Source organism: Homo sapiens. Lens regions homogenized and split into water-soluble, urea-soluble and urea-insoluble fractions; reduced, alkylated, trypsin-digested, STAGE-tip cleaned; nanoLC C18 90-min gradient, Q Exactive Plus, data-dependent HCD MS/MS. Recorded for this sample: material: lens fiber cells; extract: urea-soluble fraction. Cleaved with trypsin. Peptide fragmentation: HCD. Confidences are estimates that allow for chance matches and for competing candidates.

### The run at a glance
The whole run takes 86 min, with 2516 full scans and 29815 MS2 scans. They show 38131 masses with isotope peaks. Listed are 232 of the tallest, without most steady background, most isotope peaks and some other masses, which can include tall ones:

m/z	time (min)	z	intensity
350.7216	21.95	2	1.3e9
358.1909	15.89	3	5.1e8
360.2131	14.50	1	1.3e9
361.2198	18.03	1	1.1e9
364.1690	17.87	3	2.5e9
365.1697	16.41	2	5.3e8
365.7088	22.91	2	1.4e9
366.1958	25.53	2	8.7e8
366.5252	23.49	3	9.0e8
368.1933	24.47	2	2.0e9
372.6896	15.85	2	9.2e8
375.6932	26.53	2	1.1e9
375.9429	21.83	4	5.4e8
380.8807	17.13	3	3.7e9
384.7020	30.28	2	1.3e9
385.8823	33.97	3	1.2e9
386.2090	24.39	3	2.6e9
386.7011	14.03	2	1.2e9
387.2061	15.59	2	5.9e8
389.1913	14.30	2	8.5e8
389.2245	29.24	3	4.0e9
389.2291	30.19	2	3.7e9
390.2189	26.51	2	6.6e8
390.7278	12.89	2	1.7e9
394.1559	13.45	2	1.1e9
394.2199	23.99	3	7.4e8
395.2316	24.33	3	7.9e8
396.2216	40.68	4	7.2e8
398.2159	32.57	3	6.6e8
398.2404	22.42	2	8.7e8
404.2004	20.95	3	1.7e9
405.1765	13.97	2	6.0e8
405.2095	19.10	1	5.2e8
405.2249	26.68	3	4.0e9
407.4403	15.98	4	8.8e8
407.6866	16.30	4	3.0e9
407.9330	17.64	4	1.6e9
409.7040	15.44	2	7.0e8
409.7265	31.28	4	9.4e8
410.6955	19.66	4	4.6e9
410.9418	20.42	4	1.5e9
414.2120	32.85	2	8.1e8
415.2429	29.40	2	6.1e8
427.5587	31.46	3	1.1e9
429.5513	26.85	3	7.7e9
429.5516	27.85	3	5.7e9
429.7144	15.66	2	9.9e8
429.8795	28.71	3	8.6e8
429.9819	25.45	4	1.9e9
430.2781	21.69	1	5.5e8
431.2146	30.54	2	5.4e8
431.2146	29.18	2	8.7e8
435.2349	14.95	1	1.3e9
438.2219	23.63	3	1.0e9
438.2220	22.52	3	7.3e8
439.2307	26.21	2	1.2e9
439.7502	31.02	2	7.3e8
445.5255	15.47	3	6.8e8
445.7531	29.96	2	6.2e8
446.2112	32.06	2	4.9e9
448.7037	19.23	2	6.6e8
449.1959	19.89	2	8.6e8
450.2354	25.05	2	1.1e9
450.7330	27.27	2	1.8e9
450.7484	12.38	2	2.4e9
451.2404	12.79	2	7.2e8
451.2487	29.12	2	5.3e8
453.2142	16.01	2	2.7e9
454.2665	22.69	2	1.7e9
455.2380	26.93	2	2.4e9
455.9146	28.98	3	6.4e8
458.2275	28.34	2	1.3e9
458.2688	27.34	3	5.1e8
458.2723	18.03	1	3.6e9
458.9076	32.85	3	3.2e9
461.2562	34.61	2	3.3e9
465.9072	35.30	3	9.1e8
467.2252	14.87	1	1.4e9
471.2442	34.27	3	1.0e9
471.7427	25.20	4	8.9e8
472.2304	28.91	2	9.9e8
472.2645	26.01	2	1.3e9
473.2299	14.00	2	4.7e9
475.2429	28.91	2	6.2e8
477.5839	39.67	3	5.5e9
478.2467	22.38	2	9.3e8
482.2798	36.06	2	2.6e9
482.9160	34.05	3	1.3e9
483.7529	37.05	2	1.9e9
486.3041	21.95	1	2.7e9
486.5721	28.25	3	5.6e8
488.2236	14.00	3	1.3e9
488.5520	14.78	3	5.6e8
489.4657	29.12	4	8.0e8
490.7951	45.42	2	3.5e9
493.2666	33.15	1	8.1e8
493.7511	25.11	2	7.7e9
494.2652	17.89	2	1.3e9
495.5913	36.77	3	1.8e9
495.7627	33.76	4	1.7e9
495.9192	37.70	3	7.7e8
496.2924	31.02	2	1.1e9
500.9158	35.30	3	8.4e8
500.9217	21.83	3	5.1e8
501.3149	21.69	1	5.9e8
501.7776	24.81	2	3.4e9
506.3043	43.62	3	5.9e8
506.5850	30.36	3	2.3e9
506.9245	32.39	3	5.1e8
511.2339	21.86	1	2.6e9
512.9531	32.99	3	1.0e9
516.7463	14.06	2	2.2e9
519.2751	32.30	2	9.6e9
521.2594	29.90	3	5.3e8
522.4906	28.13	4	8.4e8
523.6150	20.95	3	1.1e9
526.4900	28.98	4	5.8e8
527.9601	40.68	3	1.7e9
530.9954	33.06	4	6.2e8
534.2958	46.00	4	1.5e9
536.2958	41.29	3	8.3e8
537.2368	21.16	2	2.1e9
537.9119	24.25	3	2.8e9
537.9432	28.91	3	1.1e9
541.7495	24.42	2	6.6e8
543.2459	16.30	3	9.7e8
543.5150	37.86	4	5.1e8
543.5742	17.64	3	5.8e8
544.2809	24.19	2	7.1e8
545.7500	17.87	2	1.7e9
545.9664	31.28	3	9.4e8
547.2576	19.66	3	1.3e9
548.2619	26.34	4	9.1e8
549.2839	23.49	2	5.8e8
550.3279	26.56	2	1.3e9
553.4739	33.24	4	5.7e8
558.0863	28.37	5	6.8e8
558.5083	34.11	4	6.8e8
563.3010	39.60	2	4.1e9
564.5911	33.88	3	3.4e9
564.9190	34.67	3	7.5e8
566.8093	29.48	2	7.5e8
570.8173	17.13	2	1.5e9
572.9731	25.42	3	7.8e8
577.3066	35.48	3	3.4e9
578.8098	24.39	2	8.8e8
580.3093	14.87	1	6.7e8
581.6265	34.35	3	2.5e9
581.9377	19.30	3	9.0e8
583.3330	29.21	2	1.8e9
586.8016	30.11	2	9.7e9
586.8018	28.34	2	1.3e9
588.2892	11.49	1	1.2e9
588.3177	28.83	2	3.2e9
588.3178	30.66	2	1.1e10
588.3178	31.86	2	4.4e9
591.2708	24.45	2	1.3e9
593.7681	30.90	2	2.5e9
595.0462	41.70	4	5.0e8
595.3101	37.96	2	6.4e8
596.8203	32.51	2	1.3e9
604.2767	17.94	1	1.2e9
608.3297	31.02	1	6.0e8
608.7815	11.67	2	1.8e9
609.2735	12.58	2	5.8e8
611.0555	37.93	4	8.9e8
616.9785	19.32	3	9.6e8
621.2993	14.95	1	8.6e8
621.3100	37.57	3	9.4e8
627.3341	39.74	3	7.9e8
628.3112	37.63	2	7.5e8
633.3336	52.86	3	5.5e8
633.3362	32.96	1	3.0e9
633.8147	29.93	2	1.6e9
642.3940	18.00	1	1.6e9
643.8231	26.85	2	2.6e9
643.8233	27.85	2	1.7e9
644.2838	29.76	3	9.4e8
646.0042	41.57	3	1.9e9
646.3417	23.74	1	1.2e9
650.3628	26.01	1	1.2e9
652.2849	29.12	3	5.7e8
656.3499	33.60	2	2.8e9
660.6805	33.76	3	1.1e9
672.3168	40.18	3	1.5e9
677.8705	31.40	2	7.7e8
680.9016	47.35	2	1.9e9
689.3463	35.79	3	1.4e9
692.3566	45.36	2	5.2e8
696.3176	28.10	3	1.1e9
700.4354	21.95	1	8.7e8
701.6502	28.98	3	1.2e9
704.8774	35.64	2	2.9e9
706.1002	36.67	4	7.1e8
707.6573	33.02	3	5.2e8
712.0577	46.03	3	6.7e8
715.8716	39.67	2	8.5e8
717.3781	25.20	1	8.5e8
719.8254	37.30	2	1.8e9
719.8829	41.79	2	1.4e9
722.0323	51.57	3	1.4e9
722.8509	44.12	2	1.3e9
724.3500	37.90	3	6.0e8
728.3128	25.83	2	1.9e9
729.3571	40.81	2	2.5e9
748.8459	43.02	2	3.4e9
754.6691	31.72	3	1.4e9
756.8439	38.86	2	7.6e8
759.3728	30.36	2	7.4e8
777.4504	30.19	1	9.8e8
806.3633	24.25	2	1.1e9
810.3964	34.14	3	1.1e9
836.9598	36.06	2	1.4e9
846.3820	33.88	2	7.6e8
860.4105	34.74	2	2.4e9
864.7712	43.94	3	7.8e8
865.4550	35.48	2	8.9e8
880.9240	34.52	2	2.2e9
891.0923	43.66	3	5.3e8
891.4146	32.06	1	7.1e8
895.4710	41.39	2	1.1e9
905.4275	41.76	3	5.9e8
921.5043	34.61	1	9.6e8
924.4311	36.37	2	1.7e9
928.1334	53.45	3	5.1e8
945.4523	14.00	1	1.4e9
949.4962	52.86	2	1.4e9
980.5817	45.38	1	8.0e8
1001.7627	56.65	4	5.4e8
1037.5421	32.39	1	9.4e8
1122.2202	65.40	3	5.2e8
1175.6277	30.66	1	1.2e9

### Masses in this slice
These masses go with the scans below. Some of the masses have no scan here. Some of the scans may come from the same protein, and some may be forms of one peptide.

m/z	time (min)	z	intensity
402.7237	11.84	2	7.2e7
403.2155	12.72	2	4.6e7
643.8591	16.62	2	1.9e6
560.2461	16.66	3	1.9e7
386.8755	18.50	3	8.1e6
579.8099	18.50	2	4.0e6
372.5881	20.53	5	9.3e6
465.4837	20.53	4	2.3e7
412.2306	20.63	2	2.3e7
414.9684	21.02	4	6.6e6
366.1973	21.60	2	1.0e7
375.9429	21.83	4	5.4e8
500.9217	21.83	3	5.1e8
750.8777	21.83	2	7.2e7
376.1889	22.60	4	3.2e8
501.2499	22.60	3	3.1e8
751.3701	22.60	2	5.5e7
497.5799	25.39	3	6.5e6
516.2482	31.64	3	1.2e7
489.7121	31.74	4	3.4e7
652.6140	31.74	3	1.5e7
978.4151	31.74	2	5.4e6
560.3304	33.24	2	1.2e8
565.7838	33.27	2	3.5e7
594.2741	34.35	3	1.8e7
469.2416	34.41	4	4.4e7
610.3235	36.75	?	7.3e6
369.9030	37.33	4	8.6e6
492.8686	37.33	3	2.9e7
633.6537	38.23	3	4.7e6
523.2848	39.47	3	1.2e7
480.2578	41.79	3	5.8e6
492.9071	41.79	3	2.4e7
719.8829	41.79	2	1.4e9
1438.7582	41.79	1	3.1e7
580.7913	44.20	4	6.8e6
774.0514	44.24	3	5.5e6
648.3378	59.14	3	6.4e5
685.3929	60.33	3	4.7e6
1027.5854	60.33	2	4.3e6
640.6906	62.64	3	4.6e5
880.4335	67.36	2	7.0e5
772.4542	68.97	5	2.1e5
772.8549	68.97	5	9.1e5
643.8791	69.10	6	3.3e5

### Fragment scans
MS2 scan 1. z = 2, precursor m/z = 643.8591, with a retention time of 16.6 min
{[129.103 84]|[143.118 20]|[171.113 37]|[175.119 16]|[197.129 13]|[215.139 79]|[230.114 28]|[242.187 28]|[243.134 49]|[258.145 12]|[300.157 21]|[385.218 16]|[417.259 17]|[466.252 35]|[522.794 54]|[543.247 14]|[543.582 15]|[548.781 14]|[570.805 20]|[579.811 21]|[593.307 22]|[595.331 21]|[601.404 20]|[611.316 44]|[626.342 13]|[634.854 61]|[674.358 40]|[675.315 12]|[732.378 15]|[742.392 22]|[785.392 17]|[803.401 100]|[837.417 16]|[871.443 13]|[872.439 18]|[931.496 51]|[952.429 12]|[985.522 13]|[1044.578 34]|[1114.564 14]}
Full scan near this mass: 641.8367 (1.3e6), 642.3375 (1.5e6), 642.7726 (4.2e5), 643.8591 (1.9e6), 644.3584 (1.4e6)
Proposed peptide: EILKEQENRK
Confidence: very strong, 99%
Runners-up: none found
Matched peaks:
803.40,y6
129.10,y1-18
215.14,a2
634.85,prec-18^2+
522.79,y8^2+
931.50,y7
243.13,b2
674.36,y5
466.25,y7^2+
1044.58,y8
242.19,internal LK
570.81,b9^2+
417.26,y3
785.39,y6-18
258.15,internal KE

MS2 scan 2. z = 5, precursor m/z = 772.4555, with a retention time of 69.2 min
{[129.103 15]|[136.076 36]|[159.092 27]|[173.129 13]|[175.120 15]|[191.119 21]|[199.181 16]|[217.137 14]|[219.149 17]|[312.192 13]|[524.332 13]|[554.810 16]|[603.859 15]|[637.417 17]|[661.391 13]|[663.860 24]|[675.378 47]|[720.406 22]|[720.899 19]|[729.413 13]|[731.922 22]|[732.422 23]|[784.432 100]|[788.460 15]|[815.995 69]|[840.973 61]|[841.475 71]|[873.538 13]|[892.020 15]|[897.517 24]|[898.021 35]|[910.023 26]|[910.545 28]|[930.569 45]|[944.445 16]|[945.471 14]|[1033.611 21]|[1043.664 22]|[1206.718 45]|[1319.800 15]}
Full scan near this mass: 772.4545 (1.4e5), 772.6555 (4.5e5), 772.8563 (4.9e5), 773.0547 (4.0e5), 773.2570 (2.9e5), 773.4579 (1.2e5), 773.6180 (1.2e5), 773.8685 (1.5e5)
Proposed peptide: AFPISHIRFWALQIIFVSTPTLIYLGHVLHIVR
Confidence: strong, 90%
Runners-up: none found
Matched peaks:
784.43,b13^2+
841.48,b14^2+ 13C
816.00,y14^2+
840.97,b14^2+
1206.72,y10
930.57,y8
136.08,imm Y
898.02,b15^2+ 13C
159.09,imm W
663.86,b11^2+
897.52,b15^2+
720.41,b12^2+
1043.66,y9
191.12,a2
637.42,y5
175.12,y1
1319.80,y11
603.86,y10^2+
312.19,internal PTL
873.54,y7
524.33,y4

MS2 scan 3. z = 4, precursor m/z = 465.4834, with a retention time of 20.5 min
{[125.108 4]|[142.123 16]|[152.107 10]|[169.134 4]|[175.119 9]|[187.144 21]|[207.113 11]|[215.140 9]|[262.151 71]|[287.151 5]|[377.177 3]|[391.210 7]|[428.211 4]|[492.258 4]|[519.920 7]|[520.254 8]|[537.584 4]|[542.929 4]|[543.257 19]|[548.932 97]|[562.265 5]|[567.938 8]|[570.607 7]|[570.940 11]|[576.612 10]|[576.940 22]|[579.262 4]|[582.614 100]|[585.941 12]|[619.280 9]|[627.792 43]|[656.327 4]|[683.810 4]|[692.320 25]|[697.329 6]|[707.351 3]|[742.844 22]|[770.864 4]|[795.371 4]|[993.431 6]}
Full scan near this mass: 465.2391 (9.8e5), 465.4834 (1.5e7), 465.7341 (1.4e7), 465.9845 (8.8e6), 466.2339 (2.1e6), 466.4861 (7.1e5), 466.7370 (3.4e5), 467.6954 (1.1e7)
Proposed peptide: LTSFRPAAC(cam)ANHRDSR
Confidence: very strong, 99%
Runners-up: none found
Matched peaks:
582.61,y15^3+
548.93,y14^3+
262.15,y2
627.79,y11^2+
187.14,a2
175.12,y1
215.14,b2
619.28,y11-17^2+
520.25,y13^3+ 13C
519.92,y13^3+
391.21,internal SFR
697.33,y12-17^2+
492.26,internal TSFR
579.26,y10^2+
428.21,y7^2+
770.86,y13-17^2+
377.18,y3

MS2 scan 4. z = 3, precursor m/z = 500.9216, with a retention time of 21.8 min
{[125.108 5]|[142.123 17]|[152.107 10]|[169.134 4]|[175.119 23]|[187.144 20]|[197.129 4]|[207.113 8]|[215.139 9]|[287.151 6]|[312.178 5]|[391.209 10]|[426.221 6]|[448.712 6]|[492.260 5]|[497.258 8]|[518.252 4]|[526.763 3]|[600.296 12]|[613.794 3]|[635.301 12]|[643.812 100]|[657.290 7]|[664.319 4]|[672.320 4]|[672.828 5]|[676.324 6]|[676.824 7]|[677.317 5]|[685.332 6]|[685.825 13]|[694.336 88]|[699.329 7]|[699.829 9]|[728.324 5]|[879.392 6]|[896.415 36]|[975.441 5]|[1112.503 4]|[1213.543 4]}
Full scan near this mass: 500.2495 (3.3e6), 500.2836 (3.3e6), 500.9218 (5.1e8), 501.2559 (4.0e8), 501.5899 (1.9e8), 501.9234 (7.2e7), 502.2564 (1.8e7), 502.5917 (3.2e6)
Relative to scan 3, the neutral mass is about 358.16 Da lighter. The peaks in common include scan 3's b2 and y1. Moved by the same mass, divided by the ion's charge: that scan's y11^2+ to 448.71 (y8^2+ here).
Proposed peptide: LTSFRPAAC(cam)ANHR
Confidence: very strong, 99%
Runners-up: none found
Matched peaks:
643.81,y11^2+
694.34,y12^2+
896.42,y8
175.12,y1
187.14,a2
685.83,y12-17^2+
600.30,y10^2+
635.30,y11-17^2+
391.21,internal SFR
215.14,b2
497.26,y4
657.29,y5
685.33,y12-18^2+
879.39,y8-17
448.71,y8^2+
426.22,y3
728.32,y6
492.26,internal TSFR
312.18,y2
197.13,b2-18
518.25,y9-17^2+
526.76,y9^2+

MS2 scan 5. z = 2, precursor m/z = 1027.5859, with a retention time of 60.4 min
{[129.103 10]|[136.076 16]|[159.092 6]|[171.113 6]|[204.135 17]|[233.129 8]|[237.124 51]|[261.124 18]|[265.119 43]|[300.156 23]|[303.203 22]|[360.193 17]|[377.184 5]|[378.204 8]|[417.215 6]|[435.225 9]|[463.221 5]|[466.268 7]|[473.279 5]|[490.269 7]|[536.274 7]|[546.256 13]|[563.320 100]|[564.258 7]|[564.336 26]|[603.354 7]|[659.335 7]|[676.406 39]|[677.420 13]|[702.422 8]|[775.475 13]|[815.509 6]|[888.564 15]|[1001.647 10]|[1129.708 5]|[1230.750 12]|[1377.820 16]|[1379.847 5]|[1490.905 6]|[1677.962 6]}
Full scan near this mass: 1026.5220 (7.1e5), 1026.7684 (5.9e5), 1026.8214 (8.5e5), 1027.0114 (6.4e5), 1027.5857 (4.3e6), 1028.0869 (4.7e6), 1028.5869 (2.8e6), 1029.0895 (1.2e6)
Proposed peptide: TYIGEIFTQILVLPYVGK
Confidence: very strong, 99%
Runners-up: none found
Matched peaks:
563.32,y5
237.12,a2
265.12,b2
676.41,y6
300.16,internal IGE
303.20,y3
261.12,internal PY
360.19,b3-18
204.14,y2
136.08,imm Y
1377.82,y12
888.56,y8
775.48,y7
546.26,b5-18
1230.75,y11
129.10,y1-18
1001.65,y9
435.23,b4
233.13,internal PY-28
378.20,b3
490.27,internal IFTQ
466.27,y4
417.22,b4-18
171.11,internal IG
1490.91,y13
1129.71,y10
473.28,internal VLPY
377.18,internal FTQ
463.22,internal YIGE

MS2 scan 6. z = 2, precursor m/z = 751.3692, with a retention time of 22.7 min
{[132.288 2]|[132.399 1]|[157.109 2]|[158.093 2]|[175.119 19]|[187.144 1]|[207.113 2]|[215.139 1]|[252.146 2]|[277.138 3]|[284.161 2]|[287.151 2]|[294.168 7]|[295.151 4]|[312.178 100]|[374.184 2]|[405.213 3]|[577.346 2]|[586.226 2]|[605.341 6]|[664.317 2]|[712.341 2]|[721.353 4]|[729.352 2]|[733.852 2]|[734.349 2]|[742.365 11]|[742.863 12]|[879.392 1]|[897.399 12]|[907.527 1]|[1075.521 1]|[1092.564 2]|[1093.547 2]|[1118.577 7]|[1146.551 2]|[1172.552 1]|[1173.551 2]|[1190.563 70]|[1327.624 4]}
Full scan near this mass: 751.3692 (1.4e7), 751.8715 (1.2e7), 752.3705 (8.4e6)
Relative to scan 4, this peptide measures about 0.98 Da heavier. Recurring here: scan 4's b2, y1 and y2. Shifted by that mass: scan 4's y8 to 897.40.
Proposed peptide: LTSFRPAAC(cam)AN(deam)HR
Confidence: strong, 85%
Runners-up: none found
Matched peaks:
312.18,y2
1190.56,b11
175.12,y1
897.40,y8
742.86,prec-17^2+
742.37,prec-18^2+
294.17,y2-18
605.34,b5
1327.62,b12
295.15,y2-17
284.16,b3-18
157.11,y1-18
586.23,internal PAAC(cam)AN(deam)
158.09,y1-17
664.32,b12^2+
577.35,a5
215.14,b2
1172.55,b11-18
187.14,a2

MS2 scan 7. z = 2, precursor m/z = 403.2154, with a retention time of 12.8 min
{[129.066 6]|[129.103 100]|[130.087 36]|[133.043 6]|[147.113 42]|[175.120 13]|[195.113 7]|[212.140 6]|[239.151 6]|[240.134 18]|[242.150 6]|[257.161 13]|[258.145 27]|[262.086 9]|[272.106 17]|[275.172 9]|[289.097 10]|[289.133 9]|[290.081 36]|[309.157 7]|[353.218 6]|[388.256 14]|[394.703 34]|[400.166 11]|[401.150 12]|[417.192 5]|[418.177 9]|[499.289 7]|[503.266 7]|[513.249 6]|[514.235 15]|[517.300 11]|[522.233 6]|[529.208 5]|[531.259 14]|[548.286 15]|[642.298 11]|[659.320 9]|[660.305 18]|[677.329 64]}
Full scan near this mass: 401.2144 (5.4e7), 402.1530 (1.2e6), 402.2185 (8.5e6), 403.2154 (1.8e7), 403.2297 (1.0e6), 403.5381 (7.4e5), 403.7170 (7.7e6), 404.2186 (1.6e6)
Proposed peptide: KC(cam)Q(deam)IAGK
Confidence: weak, 40%
Runners-up: KC(cam)IQ(deam)AGK (very weak, 35%)
Matched peaks (top candidate):
129.10,y1-18
677.33,y6
147.11,y1
130.09,y1-17
290.08,internal C(cam)Q(deam)
394.70,prec-17^2+
258.15,y3-17
660.31,y6-17
272.11,b2-17
514.24,b4-17
388.26,y4
531.26,b4
257.16,y3-18
401.15,b3-17
517.30,y5
642.30,b6-17
400.17,b3-18
659.32,b6
275.17,y3
418.18,b3
262.09,internal C(cam)Q(deam)-28
289.13,b2
503.27,a4
129.07,internal AG
242.15,internal IAG
513.25,b4-18
133.04,imm C(cam)

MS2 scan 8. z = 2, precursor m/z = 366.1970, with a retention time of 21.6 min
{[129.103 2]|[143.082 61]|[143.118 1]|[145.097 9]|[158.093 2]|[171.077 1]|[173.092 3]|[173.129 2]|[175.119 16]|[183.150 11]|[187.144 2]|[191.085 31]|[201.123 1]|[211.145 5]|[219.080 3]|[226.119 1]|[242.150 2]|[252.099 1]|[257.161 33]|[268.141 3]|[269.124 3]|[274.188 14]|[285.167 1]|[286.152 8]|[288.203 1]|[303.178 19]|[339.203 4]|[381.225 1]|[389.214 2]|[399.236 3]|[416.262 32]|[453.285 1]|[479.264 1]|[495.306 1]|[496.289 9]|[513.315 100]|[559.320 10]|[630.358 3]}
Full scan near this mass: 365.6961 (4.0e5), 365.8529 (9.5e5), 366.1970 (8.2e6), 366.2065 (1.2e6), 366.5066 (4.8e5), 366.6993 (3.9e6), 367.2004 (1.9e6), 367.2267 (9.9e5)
Proposed peptide: SMPLGAR
Confidence: moderate, 80%
Runners-up: none found
Matched peaks:
513.32,y5
257.16,y5^2+
416.26,y4
191.09,a2
303.18,y3
175.12,y1
183.15,internal PL-28
496.29,y5-17
286.15,y3-17
211.15,internal PL
339.20,internal PLGA
219.08,b2
399.24,y4-17
158.09,y1-17
242.15,internal LGA
285.17,y3-18

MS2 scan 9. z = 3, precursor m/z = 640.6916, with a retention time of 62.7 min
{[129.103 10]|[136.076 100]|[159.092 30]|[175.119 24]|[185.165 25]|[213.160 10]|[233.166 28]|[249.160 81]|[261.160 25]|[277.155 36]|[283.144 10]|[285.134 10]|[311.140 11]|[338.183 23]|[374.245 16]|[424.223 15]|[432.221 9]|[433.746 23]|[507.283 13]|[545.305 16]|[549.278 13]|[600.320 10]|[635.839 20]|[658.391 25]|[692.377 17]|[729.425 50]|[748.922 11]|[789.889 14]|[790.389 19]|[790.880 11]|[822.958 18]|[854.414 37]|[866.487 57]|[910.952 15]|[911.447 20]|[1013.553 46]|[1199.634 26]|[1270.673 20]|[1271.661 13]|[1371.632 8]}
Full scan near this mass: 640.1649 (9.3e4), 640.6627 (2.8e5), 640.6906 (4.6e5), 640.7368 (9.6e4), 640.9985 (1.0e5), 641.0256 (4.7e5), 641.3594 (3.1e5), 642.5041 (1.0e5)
Proposed peptide: LYFLLAWFHAIIQER
Confidence: very strong, 99%
Runners-up: none found
Matched peaks:
136.08,imm Y
249.16,a2
866.49,y7
729.43,y6
1013.55,y8
277.16,b2
159.09,imm W
233.17,internal FL-28
1199.63,y9
658.39,y5
261.16,internal FL
175.12,y1
433.75,y7^2+
635.84,y10^2+
1270.67,y10
692.38,y11^2+
545.31,y4
374.25,internal FLL
424.22,b3
507.28,y8^2+
748.92,y12^2+
311.14,internal YF
283.14,internal YF-28
285.13,internal FH
600.32,y9^2+
432.22,y3

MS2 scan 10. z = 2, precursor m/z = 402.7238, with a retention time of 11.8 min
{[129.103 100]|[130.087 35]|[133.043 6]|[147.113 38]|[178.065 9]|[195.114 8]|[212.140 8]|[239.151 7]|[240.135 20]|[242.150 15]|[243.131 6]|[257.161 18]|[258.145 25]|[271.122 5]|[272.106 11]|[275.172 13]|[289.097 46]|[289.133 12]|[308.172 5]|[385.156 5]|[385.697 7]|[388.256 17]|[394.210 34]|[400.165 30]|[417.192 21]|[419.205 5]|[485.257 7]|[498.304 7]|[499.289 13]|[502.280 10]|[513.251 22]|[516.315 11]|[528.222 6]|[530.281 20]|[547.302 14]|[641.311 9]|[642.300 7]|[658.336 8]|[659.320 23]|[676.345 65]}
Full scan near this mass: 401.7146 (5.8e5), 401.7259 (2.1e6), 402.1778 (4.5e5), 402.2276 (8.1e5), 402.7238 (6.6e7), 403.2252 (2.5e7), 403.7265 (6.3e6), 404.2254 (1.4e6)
Proposed peptide: KC(cam)QIAGK
Confidence: moderate, 65%
Runners-up: KC(cam)IQAGK (very weak, 10%)
Matched peaks (top candidate):
129.10,y1-18
676.35,y6
289.10,internal C(cam)Q
147.11,y1
130.09,y1-17
394.21,prec-17^2+
400.17,b3-17
258.15,y3-17
659.32,y6-17
513.25,b4-17
417.19,b3
530.28,b4
257.16,y3-18
388.26,y4
242.15,internal QI
499.29,y5-17
275.17,y3
289.13,b2
272.11,b2-17
516.32,y5
502.28,a4
641.31,b6-17
658.34,b6
133.04,imm C(cam)
271.12,b2-18

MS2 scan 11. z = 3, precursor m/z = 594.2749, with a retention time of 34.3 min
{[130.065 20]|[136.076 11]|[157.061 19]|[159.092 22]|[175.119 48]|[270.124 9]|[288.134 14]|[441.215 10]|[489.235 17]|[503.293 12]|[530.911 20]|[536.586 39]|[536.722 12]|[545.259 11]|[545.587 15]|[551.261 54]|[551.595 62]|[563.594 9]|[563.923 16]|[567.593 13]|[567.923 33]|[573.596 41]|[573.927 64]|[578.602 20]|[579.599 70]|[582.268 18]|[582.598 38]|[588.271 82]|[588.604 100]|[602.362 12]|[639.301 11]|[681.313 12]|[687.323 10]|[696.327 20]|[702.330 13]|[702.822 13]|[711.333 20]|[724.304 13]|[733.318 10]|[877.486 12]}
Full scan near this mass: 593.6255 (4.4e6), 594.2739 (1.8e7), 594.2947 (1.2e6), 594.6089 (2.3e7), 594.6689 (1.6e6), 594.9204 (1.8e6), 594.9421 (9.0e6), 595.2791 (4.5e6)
Proposed peptide: EWGSHAPTFQVQSIR + a calcium ion in place of two protons (+37.947 Da) (site open)
Confidence: weak, 40%
Runners-up: none found
Matched peaks:
588.60,prec-17^3+
588.27,prec-18^3+
175.12,y1
159.09,imm W
503.29,y4
877.49,y7
602.36,y5

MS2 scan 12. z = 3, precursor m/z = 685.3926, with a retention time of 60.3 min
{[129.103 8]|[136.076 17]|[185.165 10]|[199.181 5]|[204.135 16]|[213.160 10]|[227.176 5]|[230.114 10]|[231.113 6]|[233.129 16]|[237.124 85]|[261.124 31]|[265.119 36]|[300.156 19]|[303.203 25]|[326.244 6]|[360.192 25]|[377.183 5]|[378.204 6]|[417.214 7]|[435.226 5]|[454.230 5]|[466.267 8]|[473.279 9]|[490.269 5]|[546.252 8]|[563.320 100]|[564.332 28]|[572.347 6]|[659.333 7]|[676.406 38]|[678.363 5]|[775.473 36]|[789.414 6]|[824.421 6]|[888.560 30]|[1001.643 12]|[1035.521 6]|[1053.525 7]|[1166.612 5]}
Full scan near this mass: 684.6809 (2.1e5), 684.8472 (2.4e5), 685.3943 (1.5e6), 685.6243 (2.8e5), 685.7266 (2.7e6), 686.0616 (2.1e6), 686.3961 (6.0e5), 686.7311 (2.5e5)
The same neutral mass as scan 5, at another charge and at about the same time. The peaks in common include scan 5's y2, y3, y4, y5, y6, y7, y8 and y9.
Proposed peptide: TYIGEIFTQILVLPYVGK
Confidence: very strong, 99%
Runners-up: none found
Matched peaks:
563.32,y5
237.12,a2
676.41,y6
775.47,y7
265.12,b2
261.12,internal PY
888.56,y8
303.20,y3
360.19,b3-18
300.16,internal IGE
136.08,imm Y
204.14,y2
233.13,internal PY-28
1001.64,y9
185.17,internal LV-28
213.16,internal LV
230.11,internal TQ
473.28,internal VLPY
466.27,y4
546.25,b5-18
129.10,y1-18
1053.53,b9
417.21,b4-18
326.24,internal ILV
378.20,b3
824.42,b7
1035.52,b9-18
435.23,b4
377.18,internal FTQ
199.18,internal IL-28
1166.61,b10
227.18,internal IL
490.27,internal IFTQ

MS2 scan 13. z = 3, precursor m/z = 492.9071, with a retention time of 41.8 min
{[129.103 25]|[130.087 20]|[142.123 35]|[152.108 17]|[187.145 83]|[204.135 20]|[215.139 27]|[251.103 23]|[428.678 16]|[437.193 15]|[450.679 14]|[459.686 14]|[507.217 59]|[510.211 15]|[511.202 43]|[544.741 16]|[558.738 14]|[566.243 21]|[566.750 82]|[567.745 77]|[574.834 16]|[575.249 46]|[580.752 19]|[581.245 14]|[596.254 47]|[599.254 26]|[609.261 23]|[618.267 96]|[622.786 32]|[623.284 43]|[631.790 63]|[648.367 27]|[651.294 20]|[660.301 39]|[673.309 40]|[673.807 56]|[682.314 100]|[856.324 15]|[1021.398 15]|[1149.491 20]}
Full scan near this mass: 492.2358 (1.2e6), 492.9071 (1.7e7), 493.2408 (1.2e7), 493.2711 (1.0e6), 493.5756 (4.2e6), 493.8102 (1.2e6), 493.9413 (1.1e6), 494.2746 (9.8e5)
Proposed peptide: LTIFEQENFLGK, carrying a calcium ion in place of two protons (+37.947 Da) at an undetermined site
Confidence: weak, 40%
Runners-up: none found
Matched peaks:
682.31,y11^2+
187.15,a2
631.79,y10^2+
673.81,y11-17^2+
575.25,y9^2+
623.28,y10-18^2+ 13C
673.31,y11-18^2+
622.79,y10-18^2+
215.14,b2
129.10,y1-18
566.24,y9-18^2+
1149.49,y9
204.14,y2
130.09,y1-17
428.68,y7-17^2+
437.19,y7^2+

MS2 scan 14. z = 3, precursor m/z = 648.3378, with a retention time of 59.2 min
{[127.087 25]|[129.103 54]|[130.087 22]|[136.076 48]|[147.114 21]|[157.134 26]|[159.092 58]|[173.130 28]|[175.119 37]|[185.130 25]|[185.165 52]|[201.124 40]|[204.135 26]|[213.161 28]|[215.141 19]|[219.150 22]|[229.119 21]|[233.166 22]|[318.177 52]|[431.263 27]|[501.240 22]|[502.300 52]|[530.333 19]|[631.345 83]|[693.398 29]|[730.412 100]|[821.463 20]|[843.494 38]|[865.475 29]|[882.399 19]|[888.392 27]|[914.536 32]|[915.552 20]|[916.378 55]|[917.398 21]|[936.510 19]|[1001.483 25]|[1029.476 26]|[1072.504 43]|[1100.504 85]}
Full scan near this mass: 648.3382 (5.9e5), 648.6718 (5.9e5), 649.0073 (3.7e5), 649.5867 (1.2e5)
Proposed peptide: GPGTSFEFALAIVEALNGK and a sodium ion in place of a proton (+21.982 Da), position not fixed by the fragments
Confidence: strong, 90%
Runners-up: none found
Matched peaks:
730.41,y7
1100.50,b11
631.35,y6
916.38,b9
129.10,y1-18
502.30,y5
318.18,y3
185.17,internal IV-28
1072.50,a11
201.12,internal VE-28
843.49,y8
914.54,y9
213.16,internal IV
888.39,a9
431.26,y4
157.13,internal AL-28
1029.48,b10
204.14,y2
127.09,a2
185.13,internal AL
130.09,y1-17
229.12,internal VE
147.11,y1

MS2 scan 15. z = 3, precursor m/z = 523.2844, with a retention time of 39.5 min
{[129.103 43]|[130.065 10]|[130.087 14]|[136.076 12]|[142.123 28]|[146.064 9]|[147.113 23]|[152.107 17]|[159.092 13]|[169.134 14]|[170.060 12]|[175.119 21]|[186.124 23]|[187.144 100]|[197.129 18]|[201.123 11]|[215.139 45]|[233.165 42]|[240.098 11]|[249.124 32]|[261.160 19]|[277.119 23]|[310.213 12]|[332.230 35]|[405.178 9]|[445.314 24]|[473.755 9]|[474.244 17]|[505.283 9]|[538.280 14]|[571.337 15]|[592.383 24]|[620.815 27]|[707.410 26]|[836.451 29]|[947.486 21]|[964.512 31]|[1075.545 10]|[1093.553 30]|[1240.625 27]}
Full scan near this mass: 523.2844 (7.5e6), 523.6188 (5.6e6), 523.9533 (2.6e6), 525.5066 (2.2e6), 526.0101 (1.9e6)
Proposed peptide: LTIFEQEN(deam)FLGKK
Confidence: very strong, 99%
Runners-up: none found
Matched peaks:
187.14,a2
215.14,b2
129.10,y1-18
233.17,internal IF-28
332.23,y3
249.12,internal FE-28
964.51,y8
1093.55,y9
836.45,y7
620.82,y10^2+
1240.63,y10
707.41,y6
445.31,y4
592.38,y5
277.12,internal FE
147.11,y1
186.12,internal GK
947.49,y8-17
261.16,internal IF
197.13,b2-18
474.24,y8-17^2+
538.28,y9-18^2+
130.09,y1-17
310.21,b3-18
1075.55,y9-18
473.76,y8-18^2+
405.18,internal FEQ

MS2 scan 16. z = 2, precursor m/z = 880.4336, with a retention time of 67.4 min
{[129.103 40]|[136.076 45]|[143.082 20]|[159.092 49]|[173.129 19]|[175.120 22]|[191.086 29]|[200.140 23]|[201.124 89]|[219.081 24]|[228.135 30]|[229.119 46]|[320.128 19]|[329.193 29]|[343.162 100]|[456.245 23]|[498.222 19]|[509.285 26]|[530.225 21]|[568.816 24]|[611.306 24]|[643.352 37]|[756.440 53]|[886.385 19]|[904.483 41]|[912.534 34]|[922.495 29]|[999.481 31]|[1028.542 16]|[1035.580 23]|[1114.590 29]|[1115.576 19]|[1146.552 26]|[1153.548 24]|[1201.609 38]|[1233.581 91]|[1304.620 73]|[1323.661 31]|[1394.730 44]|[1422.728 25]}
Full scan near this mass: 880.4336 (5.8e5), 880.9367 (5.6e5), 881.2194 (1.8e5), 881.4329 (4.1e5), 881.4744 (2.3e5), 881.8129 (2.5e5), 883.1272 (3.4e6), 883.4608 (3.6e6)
Proposed peptide: DINLASFIEQVAVSMT plus a sodium ion in place of a proton (+21.982 Da), site not determined
Confidence: strong, 90%
Runners-up: none found
Matched peaks:
343.16,b3
1233.58,y11
201.12,a2
1304.62,y12
229.12,b2
1394.73,a13
1323.66,b12
999.48,y9
228.14,internal IN
191.09,internal SM-28
1146.55,y10
1422.73,b13
1153.55,b10
219.08,internal SM
456.25,b4
200.14,internal IN-28
320.13,y3-18

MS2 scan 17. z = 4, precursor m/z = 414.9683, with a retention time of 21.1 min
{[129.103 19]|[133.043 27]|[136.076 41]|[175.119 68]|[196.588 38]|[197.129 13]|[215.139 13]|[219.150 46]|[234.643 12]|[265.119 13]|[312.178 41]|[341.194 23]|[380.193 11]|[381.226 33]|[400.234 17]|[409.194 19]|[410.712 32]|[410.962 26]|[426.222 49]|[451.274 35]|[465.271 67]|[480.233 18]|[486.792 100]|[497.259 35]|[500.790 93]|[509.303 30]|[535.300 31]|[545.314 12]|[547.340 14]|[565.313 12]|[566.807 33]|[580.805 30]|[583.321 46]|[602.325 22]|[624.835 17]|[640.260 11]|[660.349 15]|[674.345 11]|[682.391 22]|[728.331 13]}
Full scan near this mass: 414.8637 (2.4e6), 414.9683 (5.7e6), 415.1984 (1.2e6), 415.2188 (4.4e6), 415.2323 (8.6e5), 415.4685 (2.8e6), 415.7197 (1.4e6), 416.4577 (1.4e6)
Compared with scan 4, the neutral mass is about 156.10 Da heavier. Recurring here: that scan's y1, y2, y3, y4 and y6.
Proposed peptide: RLTSFRPAAC(cam)ANHR
Confidence: very strong, 99%
Runners-up: none found
Matched peaks:
500.79,b9^2+
175.12,y1
465.27,b8^2+
426.22,y3
312.18,y2
497.26,y4
381.23,b6^2+
410.71,prec-17^4+
580.81,b10^2+
133.04,imm C(cam)
410.96,prec-17^4+ 13C
409.19,y3-17
480.23,y4-17
197.13,internal LT-18
215.14,internal LT
728.33,y6
640.26,y5-17

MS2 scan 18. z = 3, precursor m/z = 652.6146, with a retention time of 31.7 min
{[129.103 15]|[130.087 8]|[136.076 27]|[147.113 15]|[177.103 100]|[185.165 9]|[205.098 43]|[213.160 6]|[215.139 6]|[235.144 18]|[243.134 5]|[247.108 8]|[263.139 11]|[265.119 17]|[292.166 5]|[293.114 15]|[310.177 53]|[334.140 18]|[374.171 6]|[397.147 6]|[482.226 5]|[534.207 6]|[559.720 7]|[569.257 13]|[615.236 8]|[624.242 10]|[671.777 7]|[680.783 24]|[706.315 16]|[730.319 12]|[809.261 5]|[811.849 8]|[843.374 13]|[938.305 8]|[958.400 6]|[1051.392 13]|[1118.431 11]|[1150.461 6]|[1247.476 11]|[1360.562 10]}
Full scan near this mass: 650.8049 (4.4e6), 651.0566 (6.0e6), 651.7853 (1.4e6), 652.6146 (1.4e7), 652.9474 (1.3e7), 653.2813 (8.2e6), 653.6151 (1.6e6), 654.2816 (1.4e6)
Proposed peptide: GFQ(deam)YVLEC(cam)DHHSGDYK
Confidence: very strong, 99%
Runners-up: none found
Matched peaks:
177.10,a2
310.18,y2
205.10,b2
136.08,imm Y
680.78,y11^2+
334.14,b3
235.14,internal YV-28
265.12,internal Q(deam)Y-28
706.32,y6
129.10,y1-18
293.11,internal Q(deam)Y
147.11,y1
569.26,y5
843.37,y7
730.32,y12^2+
263.14,internal YV
1118.43,y9
1247.48,y10
624.24,y10^2+
1360.56,y11
185.17,internal VL-28
615.24,y10-18^2+
811.85,y13^2+
130.09,y1-17
671.78,y11-18^2+
559.72,y9^2+
397.15,internal HSGD
213.16,internal VL
215.14,internal LE-28
958.40,y8
243.13,internal LE
482.23,y4
292.17,y2-18

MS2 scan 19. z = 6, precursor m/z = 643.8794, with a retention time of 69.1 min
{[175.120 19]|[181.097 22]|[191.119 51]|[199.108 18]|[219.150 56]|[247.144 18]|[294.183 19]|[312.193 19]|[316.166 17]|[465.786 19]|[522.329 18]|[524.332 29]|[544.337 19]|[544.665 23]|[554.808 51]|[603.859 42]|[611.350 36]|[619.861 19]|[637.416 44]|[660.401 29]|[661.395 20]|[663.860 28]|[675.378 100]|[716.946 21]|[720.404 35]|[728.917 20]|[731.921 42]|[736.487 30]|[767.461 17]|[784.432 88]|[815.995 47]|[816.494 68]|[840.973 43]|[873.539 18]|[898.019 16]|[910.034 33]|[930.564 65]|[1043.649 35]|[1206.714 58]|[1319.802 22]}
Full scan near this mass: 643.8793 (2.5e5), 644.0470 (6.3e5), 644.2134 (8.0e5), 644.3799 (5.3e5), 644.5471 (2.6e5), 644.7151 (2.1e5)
Same neutral mass as scan 2, at another charge and at about the same time. Shared peaks include that scan's y5, y7, y8, y9, y10, y10^2+, y11 and y14^2+.
Proposed peptide: AFPISHIRFWALQIIFVSTPTLIYLGHVLHIVR
Confidence: strong, 90%
Runners-up: none found
Matched peaks:
784.43,b13^2+
816.49,y14^2+ 13C
930.56,y8
1206.71,y10
219.15,internal FV-28
191.12,a2
816.00,y14^2+
637.42,y5
840.97,b14^2+
603.86,y10^2+
720.40,b12^2+
1043.65,y9
910.03,y16^2+
736.49,y6
524.33,y4
660.40,y11^2+
663.86,b11^2+
181.10,internal TP-18
1319.80,y11
716.95,y12^2+
175.12,y1
294.18,internal PTL-18
312.19,internal PTL
544.34,y14^3+
465.79,y8^2+
522.33,y9^2+
873.54,y7
199.11,internal TP
247.14,internal FV
316.17,b3

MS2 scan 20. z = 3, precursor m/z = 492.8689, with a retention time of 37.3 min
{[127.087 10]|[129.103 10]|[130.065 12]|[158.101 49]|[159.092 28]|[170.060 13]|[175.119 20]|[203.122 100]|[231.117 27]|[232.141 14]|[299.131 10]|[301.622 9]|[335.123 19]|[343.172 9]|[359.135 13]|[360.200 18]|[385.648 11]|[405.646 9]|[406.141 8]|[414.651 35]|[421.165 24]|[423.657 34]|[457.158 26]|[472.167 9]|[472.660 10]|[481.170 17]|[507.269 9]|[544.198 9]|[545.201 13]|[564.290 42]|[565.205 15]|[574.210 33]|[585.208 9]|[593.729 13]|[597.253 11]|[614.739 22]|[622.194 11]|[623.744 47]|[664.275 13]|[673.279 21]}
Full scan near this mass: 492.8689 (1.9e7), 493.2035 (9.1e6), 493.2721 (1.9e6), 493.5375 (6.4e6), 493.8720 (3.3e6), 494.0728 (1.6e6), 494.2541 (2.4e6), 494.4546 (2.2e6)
Proposed peptide: unknown

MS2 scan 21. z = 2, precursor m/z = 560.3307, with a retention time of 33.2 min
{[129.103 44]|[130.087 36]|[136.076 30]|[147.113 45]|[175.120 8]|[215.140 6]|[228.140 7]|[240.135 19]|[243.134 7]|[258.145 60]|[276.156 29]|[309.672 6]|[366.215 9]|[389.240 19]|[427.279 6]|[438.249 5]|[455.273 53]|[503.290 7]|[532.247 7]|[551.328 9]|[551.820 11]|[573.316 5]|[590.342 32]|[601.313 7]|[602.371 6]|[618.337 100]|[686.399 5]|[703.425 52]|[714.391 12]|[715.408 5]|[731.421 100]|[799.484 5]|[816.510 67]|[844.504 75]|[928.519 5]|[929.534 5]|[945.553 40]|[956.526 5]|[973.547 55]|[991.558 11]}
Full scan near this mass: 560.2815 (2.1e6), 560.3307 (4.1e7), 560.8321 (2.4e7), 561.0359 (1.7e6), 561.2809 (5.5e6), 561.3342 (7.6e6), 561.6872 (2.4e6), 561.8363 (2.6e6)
Proposed peptide: K(ac)YQRLLEK
Confidence: moderate, 75%
Runners-up: none found
Matched peaks:
618.34,b4
731.42,b5
844.50,b6
816.51,a6
258.15,y2-18
973.55,b7
703.43,a5
147.11,y1
129.10,y1-18
945.55,a7
130.09,y1-17
590.34,a4
136.08,imm Y
276.16,y2
389.24,y3
714.39,b5-17
551.82,prec-17^2+
551.33,prec-18^2+
366.22,b5^2+
601.31,b4-17
243.13,internal LE
215.14,internal LE-28
309.67,b4^2+
956.53,b7-17

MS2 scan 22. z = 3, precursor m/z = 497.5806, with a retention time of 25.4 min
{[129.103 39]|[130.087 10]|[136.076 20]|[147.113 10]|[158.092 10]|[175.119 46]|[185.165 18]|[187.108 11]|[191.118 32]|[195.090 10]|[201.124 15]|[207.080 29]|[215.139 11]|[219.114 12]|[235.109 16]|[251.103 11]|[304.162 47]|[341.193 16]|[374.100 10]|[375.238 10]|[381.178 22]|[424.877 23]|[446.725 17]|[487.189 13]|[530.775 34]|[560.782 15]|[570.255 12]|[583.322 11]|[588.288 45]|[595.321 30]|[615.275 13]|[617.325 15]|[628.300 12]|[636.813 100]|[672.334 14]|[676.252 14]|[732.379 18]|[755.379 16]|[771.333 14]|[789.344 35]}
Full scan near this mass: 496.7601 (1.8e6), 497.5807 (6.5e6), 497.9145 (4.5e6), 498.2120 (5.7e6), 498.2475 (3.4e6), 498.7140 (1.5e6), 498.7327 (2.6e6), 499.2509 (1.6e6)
Proposed peptide: FAPN(deam)QTRELEER
Confidence: strong, 95%
Runners-up: none found
Matched peaks:
636.81,y10^2+
304.16,y2
175.12,y1
588.29,y9^2+
530.78,y8^2+
191.12,a2
424.88,y10^3+
672.33,y11^2+
628.30,y10-17^2+
219.11,b2
158.09,y1-17

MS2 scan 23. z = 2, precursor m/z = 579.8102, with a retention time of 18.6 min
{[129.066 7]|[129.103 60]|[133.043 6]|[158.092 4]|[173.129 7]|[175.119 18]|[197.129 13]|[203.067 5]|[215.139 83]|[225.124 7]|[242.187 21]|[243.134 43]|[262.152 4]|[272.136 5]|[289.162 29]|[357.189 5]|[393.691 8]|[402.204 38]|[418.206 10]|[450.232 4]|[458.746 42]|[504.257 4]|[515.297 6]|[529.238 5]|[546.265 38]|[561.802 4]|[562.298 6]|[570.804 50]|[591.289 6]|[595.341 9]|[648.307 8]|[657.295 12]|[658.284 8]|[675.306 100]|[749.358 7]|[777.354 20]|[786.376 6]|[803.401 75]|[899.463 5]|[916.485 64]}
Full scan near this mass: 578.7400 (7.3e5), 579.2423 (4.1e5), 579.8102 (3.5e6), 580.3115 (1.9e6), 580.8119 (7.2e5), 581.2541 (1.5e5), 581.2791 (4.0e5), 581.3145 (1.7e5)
Compared with scan 1, the neutral mass is about 128.10 Da lighter. Recurring here: that scan's b2. Shifted by that mass, divided by the ion's charge: that scan's y3 to 289.16 (y2 here), y5 to 546.27 (y4 here), y6 to 675.31 (y5 here), y7 to 803.40 (y6 here), y7^2+ to 402.20 (y6^2+ here).
Proposed peptide: EILKEQENR
Confidence: very strong, 99%
Runners-up: none found
Matched peaks:
675.31,y5
215.14,a2
803.40,y6
916.49,y7
570.80,prec-18^2+
243.13,b2
458.75,y7^2+
546.27,y4
402.20,y6^2+
289.16,y2
242.19,internal LK
175.12,y1
657.30,y5-18
418.21,y3
595.34,b5-18
658.28,y5-17
393.69,y6-17^2+
225.12,b2-18
786.38,y6-17
529.24,y4-17
899.46,y7-17
272.14,y2-17
158.09,y1-17
450.23,y7-17^2+

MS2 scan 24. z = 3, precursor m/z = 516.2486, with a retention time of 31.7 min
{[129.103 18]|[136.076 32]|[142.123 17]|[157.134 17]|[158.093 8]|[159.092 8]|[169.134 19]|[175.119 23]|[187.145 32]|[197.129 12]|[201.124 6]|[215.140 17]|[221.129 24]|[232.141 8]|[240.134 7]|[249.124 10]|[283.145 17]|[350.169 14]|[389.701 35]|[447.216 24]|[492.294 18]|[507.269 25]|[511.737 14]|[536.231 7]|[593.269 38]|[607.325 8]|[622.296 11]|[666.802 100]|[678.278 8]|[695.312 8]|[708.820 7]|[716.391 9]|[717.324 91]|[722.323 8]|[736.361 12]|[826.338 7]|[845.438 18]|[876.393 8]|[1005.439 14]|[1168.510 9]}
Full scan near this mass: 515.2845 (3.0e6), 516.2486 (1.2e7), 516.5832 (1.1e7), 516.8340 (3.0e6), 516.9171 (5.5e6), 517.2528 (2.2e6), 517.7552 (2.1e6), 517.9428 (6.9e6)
Proposed peptide: ITFYEDRDFQGR
Confidence: very strong, 99%
Runners-up: none found
Matched peaks:
666.80,y10^2+
717.32,y11^2+
593.27,y9^2+
389.70,y6^2+
136.08,imm Y
187.15,a2
507.27,y4
447.22,y7^2+
221.13,internal TF-28
175.12,y1
215.14,b2
1005.44,y8-17
511.74,y8^2+
197.13,b2-18
622.30,y5
249.12,internal TF
1168.51,y9-17
876.39,y7-17
232.14,y2
158.09,y1-17
708.82,y11-17^2+

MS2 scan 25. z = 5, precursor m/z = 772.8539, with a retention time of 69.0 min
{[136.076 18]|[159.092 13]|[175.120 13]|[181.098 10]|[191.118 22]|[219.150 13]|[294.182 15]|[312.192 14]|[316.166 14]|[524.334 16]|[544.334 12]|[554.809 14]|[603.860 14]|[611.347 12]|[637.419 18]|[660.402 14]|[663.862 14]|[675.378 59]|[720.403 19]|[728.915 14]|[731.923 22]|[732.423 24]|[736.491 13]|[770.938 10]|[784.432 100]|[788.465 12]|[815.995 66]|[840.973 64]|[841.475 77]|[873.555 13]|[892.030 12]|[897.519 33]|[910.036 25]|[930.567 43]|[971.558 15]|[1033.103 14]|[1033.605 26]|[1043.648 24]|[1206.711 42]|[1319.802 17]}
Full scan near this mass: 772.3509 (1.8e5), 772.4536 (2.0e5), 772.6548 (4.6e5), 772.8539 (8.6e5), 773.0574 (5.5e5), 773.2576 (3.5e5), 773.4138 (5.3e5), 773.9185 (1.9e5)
Proposed peptide: AFPISHIRFWALQIIFVSTPTLIYLGHVLHIVR at M+2
Confidence: very strong, 99%
Runners-up: none found
Matched peaks:
784.43,b13^2+
841.48,b14^2+ 13C
816.00,y14^2+
840.97,b14^2+
930.57,y8
1206.71,y10
897.52,b15^2+
1033.61,y18^2+ 13C
910.04,y16^2+
1043.65,y9
191.12,a2
720.40,b12^2+
136.08,imm Y
637.42,y5
1319.80,y11
524.33,y4
294.18,internal PTL-18
1033.10,y18^2+
603.86,y10^2+
316.17,b3
663.86,b11^2+
660.40,y11^2+
312.19,internal PTL
873.56,y7
175.12,y1
736.49,y6
159.09,imm W
544.33,y14^3+

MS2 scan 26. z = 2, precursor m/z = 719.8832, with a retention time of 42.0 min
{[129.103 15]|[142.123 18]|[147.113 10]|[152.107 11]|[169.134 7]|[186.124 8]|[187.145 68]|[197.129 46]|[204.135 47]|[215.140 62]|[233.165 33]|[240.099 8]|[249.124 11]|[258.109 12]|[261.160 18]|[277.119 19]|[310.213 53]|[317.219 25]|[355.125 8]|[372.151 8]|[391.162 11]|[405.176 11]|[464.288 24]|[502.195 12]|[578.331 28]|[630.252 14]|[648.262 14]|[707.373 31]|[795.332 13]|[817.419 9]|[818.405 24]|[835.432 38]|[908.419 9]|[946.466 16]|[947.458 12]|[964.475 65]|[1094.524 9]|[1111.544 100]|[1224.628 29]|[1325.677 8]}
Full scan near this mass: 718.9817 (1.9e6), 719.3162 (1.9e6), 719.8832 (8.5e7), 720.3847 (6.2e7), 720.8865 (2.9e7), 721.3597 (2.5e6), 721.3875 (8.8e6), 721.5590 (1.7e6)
Compared with scan 15, the neutral mass is about 129.08 Da lighter. Shared peaks include that scan's b2 and y1. Shifted by that mass: scan 15's y6 to 578.33 (y5 here), y7 to 707.37 (y6 here), y8 to 835.43 (y7 here), y9 to 964.48 (y8 here), y10 to 1111.54 (y9 here).
Proposed peptide: LTIFEQENFLGK
Confidence: very strong, 99%
Runners-up: none found
Matched peaks:
1111.54,y9
187.15,a2
964.48,y8
215.14,b2
310.21,b3-18
204.14,y2
197.13,b2-18
835.43,y7
233.17,internal IF-28
707.37,y6
1224.63,y10
578.33,y5
317.22,y3
818.41,y7-17
464.29,y4
277.12,internal FE
261.16,internal IF
946.47,y8-18
129.10,y1-18
258.11,internal EQ
947.46,y8-17
249.12,internal FE-28
405.18,internal FEQ
391.16,internal ENF
147.11,y1
1094.52,y9-17
817.42,y7-18
1325.68,y11
240.10,internal EQ-18
186.12,y2-18
372.15,internal QEN

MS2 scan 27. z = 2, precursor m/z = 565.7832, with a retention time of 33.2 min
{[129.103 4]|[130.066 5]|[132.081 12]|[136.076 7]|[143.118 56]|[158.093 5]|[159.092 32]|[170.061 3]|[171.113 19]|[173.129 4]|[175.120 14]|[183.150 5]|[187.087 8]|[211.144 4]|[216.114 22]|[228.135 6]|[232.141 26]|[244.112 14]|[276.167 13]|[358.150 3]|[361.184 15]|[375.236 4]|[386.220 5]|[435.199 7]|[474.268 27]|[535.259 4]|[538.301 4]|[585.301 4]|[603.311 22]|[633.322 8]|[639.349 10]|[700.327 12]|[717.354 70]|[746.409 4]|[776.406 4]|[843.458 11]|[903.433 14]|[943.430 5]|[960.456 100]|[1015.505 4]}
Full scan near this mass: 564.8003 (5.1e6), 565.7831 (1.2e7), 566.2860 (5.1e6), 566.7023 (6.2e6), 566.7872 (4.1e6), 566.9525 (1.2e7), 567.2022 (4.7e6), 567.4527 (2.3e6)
Proposed peptide: AVGWNELEGR
Confidence: very strong, 99%
Runners-up: none found
Matched peaks:
960.46,y8
717.35,y6
143.12,a2
159.09,imm W
474.27,y4
232.14,y2
603.31,y5
171.11,b2
361.18,y3
903.43,y7
175.12,y1
700.33,y6-17
228.14,b3
943.43,y8-17
158.09,y1-17
585.30,y5-18
358.15,internal GWN

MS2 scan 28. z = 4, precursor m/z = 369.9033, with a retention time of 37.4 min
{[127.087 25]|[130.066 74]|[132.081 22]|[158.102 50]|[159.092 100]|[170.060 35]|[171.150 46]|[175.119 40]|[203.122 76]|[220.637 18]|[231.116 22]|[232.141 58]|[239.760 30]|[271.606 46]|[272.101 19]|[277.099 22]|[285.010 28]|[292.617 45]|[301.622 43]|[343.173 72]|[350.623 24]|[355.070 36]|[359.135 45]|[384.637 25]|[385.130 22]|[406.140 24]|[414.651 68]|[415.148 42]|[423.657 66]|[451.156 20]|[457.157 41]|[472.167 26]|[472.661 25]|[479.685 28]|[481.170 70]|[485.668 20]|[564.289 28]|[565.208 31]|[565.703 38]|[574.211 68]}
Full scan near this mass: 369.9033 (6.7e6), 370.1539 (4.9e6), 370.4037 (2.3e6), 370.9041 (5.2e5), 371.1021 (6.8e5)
Proposed peptide: MVVWDEDGFQGR + a calcium ion in place of two protons (+37.947 Da) (site open)
Confidence: strong, 90%
Runners-up: none found
Matched peaks:
159.09,imm W
203.12,a2
343.17,y3-17
481.17,y8^2+
574.21,y9^2+
414.65,y7-18^2+
423.66,y7^2+
232.14,y2
359.14,y6^2+
415.15,y7-17^2+
175.12,y1
565.21,y9-18^2+
564.29,y5
472.17,y8-18^2+
472.66,y8-17^2+
350.62,y6-17^2+
231.12,b2

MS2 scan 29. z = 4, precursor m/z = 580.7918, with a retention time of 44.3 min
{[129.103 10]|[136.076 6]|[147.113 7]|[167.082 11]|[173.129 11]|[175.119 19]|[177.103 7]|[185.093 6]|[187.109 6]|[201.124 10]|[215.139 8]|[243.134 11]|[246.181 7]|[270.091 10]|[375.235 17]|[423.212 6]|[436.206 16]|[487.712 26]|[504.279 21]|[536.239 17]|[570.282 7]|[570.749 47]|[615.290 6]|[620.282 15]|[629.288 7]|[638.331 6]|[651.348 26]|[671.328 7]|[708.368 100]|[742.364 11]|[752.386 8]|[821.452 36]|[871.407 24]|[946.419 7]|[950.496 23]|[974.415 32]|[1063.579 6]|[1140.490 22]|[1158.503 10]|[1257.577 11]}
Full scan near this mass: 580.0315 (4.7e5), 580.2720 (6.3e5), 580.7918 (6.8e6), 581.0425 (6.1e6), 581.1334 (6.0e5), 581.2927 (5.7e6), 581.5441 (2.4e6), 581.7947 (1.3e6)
Proposed peptide: RHEFTAECPSVLELGFETVR
Confidence: very strong, 99%
Runners-up: none found
Matched peaks:
708.37,y6
570.75,b10-18^2+
821.45,y7
974.42,b8
487.71,b8^2+
651.35,y5
871.41,b7
950.50,y8
1140.49,b10-18
504.28,y4
175.12,y1
536.24,b9^2+
375.24,y3
436.21,b7^2+
620.28,b11-18^2+
173.13,internal TV-28
243.13,internal LE
167.08,internal PS-18
1257.58,b11
742.36,b6
1158.50,b10
201.12,internal TV
215.14,internal LE-28
629.29,b11^2+
671.33,b5
570.28,b4
946.42,a8
1063.58,y9
423.21,b3
187.11,internal SV
185.09,internal PS

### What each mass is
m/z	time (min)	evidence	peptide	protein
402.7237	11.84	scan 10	KC(cam)QIAGK (uncertain)	-
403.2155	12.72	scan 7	KC(cam)Q(deam)IAGK (only a guess)	-
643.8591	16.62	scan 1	EILKEQENRK	PARK7
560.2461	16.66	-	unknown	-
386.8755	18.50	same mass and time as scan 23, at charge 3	EILKEQENR	PARK7
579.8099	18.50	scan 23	EILKEQENR	PARK7
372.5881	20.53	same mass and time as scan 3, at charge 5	LTSFRPAAC(cam)ANHRDSR	CRYBA4
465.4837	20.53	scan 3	LTSFRPAAC(cam)ANHRDSR	CRYBA4
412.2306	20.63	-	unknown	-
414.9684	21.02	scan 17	RLTSFRPAAC(cam)ANHR	CRYBA4
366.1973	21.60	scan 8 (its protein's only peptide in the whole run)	SMPLGAR (uncertain)	AURKC (or a close relative), if the peptide is right (rests on one peptide)
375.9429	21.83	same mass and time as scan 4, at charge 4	LTSFRPAAC(cam)ANHR	CRYBA4
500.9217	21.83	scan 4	LTSFRPAAC(cam)ANHR	CRYBA4
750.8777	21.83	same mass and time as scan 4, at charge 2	LTSFRPAAC(cam)ANHR	CRYBA4
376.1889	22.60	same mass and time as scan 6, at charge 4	LTSFRPAAC(cam)AN(deam)HR	CRYBA4
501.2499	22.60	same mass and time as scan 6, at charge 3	LTSFRPAAC(cam)AN(deam)HR	CRYBA4
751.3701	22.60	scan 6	LTSFRPAAC(cam)AN(deam)HR	CRYBA4
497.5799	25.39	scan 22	FAPN(deam)QTRELEER	EPB41L1
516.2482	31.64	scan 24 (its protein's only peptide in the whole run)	ITFYEDRDFQGR	CRYGA (rests on one peptide)
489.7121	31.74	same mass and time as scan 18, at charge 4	GFQ(deam)YVLEC(cam)DHHSGDYK	CRYBA4
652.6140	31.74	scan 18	GFQ(deam)YVLEC(cam)DHHSGDYK	CRYBA4
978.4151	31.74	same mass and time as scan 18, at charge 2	GFQ(deam)YVLEC(cam)DHHSGDYK	CRYBA4
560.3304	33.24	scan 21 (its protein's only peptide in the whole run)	K(ac)YQRLLEK (uncertain)	CEP290 (or a close relative), if the peptide is right (rests on one peptide)
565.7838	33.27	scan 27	AVGWNELEGR	PCBD1
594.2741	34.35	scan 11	EWGSHAPTFQVQSIR and a calcium ion in place of two protons (+37.947 Da), position not fixed by the fragments (only a guess)	CRYBA4, if the peptide is right
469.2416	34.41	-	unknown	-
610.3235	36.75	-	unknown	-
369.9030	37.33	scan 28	MVVWDEDGFQGR with a calcium ion in place of two protons (+37.947 Da) (unlocalised)	CRYBA4
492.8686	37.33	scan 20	unknown	-
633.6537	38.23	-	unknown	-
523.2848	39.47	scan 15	LTIFEQEN(deam)FLGKK	CRYBA4
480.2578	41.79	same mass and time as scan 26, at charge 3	LTIFEQENFLGK	CRYBA4
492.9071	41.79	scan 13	LTIFEQENFLGK with a calcium ion in place of two protons (+37.947 Da) (unlocalised) (only a guess)	CRYBA4, if the peptide is right
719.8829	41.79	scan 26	LTIFEQENFLGK	CRYBA4
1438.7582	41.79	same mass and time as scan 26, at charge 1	LTIFEQENFLGK	CRYBA4
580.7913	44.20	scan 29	RHEFTAECPSVLELGFETVR	CRYBA4
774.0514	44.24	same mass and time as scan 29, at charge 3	RHEFTAECPSVLELGFETVR	CRYBA4
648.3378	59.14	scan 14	GPGTSFEFALAIVEALNGK and a sodium ion in place of a proton (+21.982 Da), position not fixed by the fragments	PARK7
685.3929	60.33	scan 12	TYIGEIFTQILVLPYVGK	SERPINB6
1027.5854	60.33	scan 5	TYIGEIFTQILVLPYVGK	SERPINB6
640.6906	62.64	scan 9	LYFLLAWFHAIIQER	DYNC1H1
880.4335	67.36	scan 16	DINLASFIEQVAVSMT plus a sodium ion in place of a proton (+21.982 Da), site not determined	PCBD1
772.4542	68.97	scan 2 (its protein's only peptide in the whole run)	AFPISHIRFWALQIIFVSTPTLIYLGHVLHIVR	GJA3 (rests on one peptide)
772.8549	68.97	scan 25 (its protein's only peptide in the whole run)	AFPISHIRFWALQIIFVSTPTLIYLGHVLHIVR at M+2	GJA3 (rests on one peptide)
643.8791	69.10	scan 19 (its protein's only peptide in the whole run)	AFPISHIRFWALQIIFVSTPTLIYLGHVLHIVR	GJA3 (rests on one peptide)

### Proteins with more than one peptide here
- Scans 1, 14 and 23: 3 peptides of Parkinson disease protein 7 (PARK7, Q99497). These scans cover residues 90-99 and 157-175 of its 189 residues.
- Scans 3, 4, 6, 15, 17, 18, 26, 28 and 29: 8 peptides of Beta-crystallin A4 (CRYBA4, P53673). These scans cover residues 14-45, 90-119 and 159-174 of its 196 residues. Scans 11 and 13 may belong here too.
- Scans 16 and 27: 2 peptides of Pterin-4-alpha-carbinolamine dehydratase (PCBD1, P61457). These scans cover residues 22-31 and 89-104 of its 104 residues.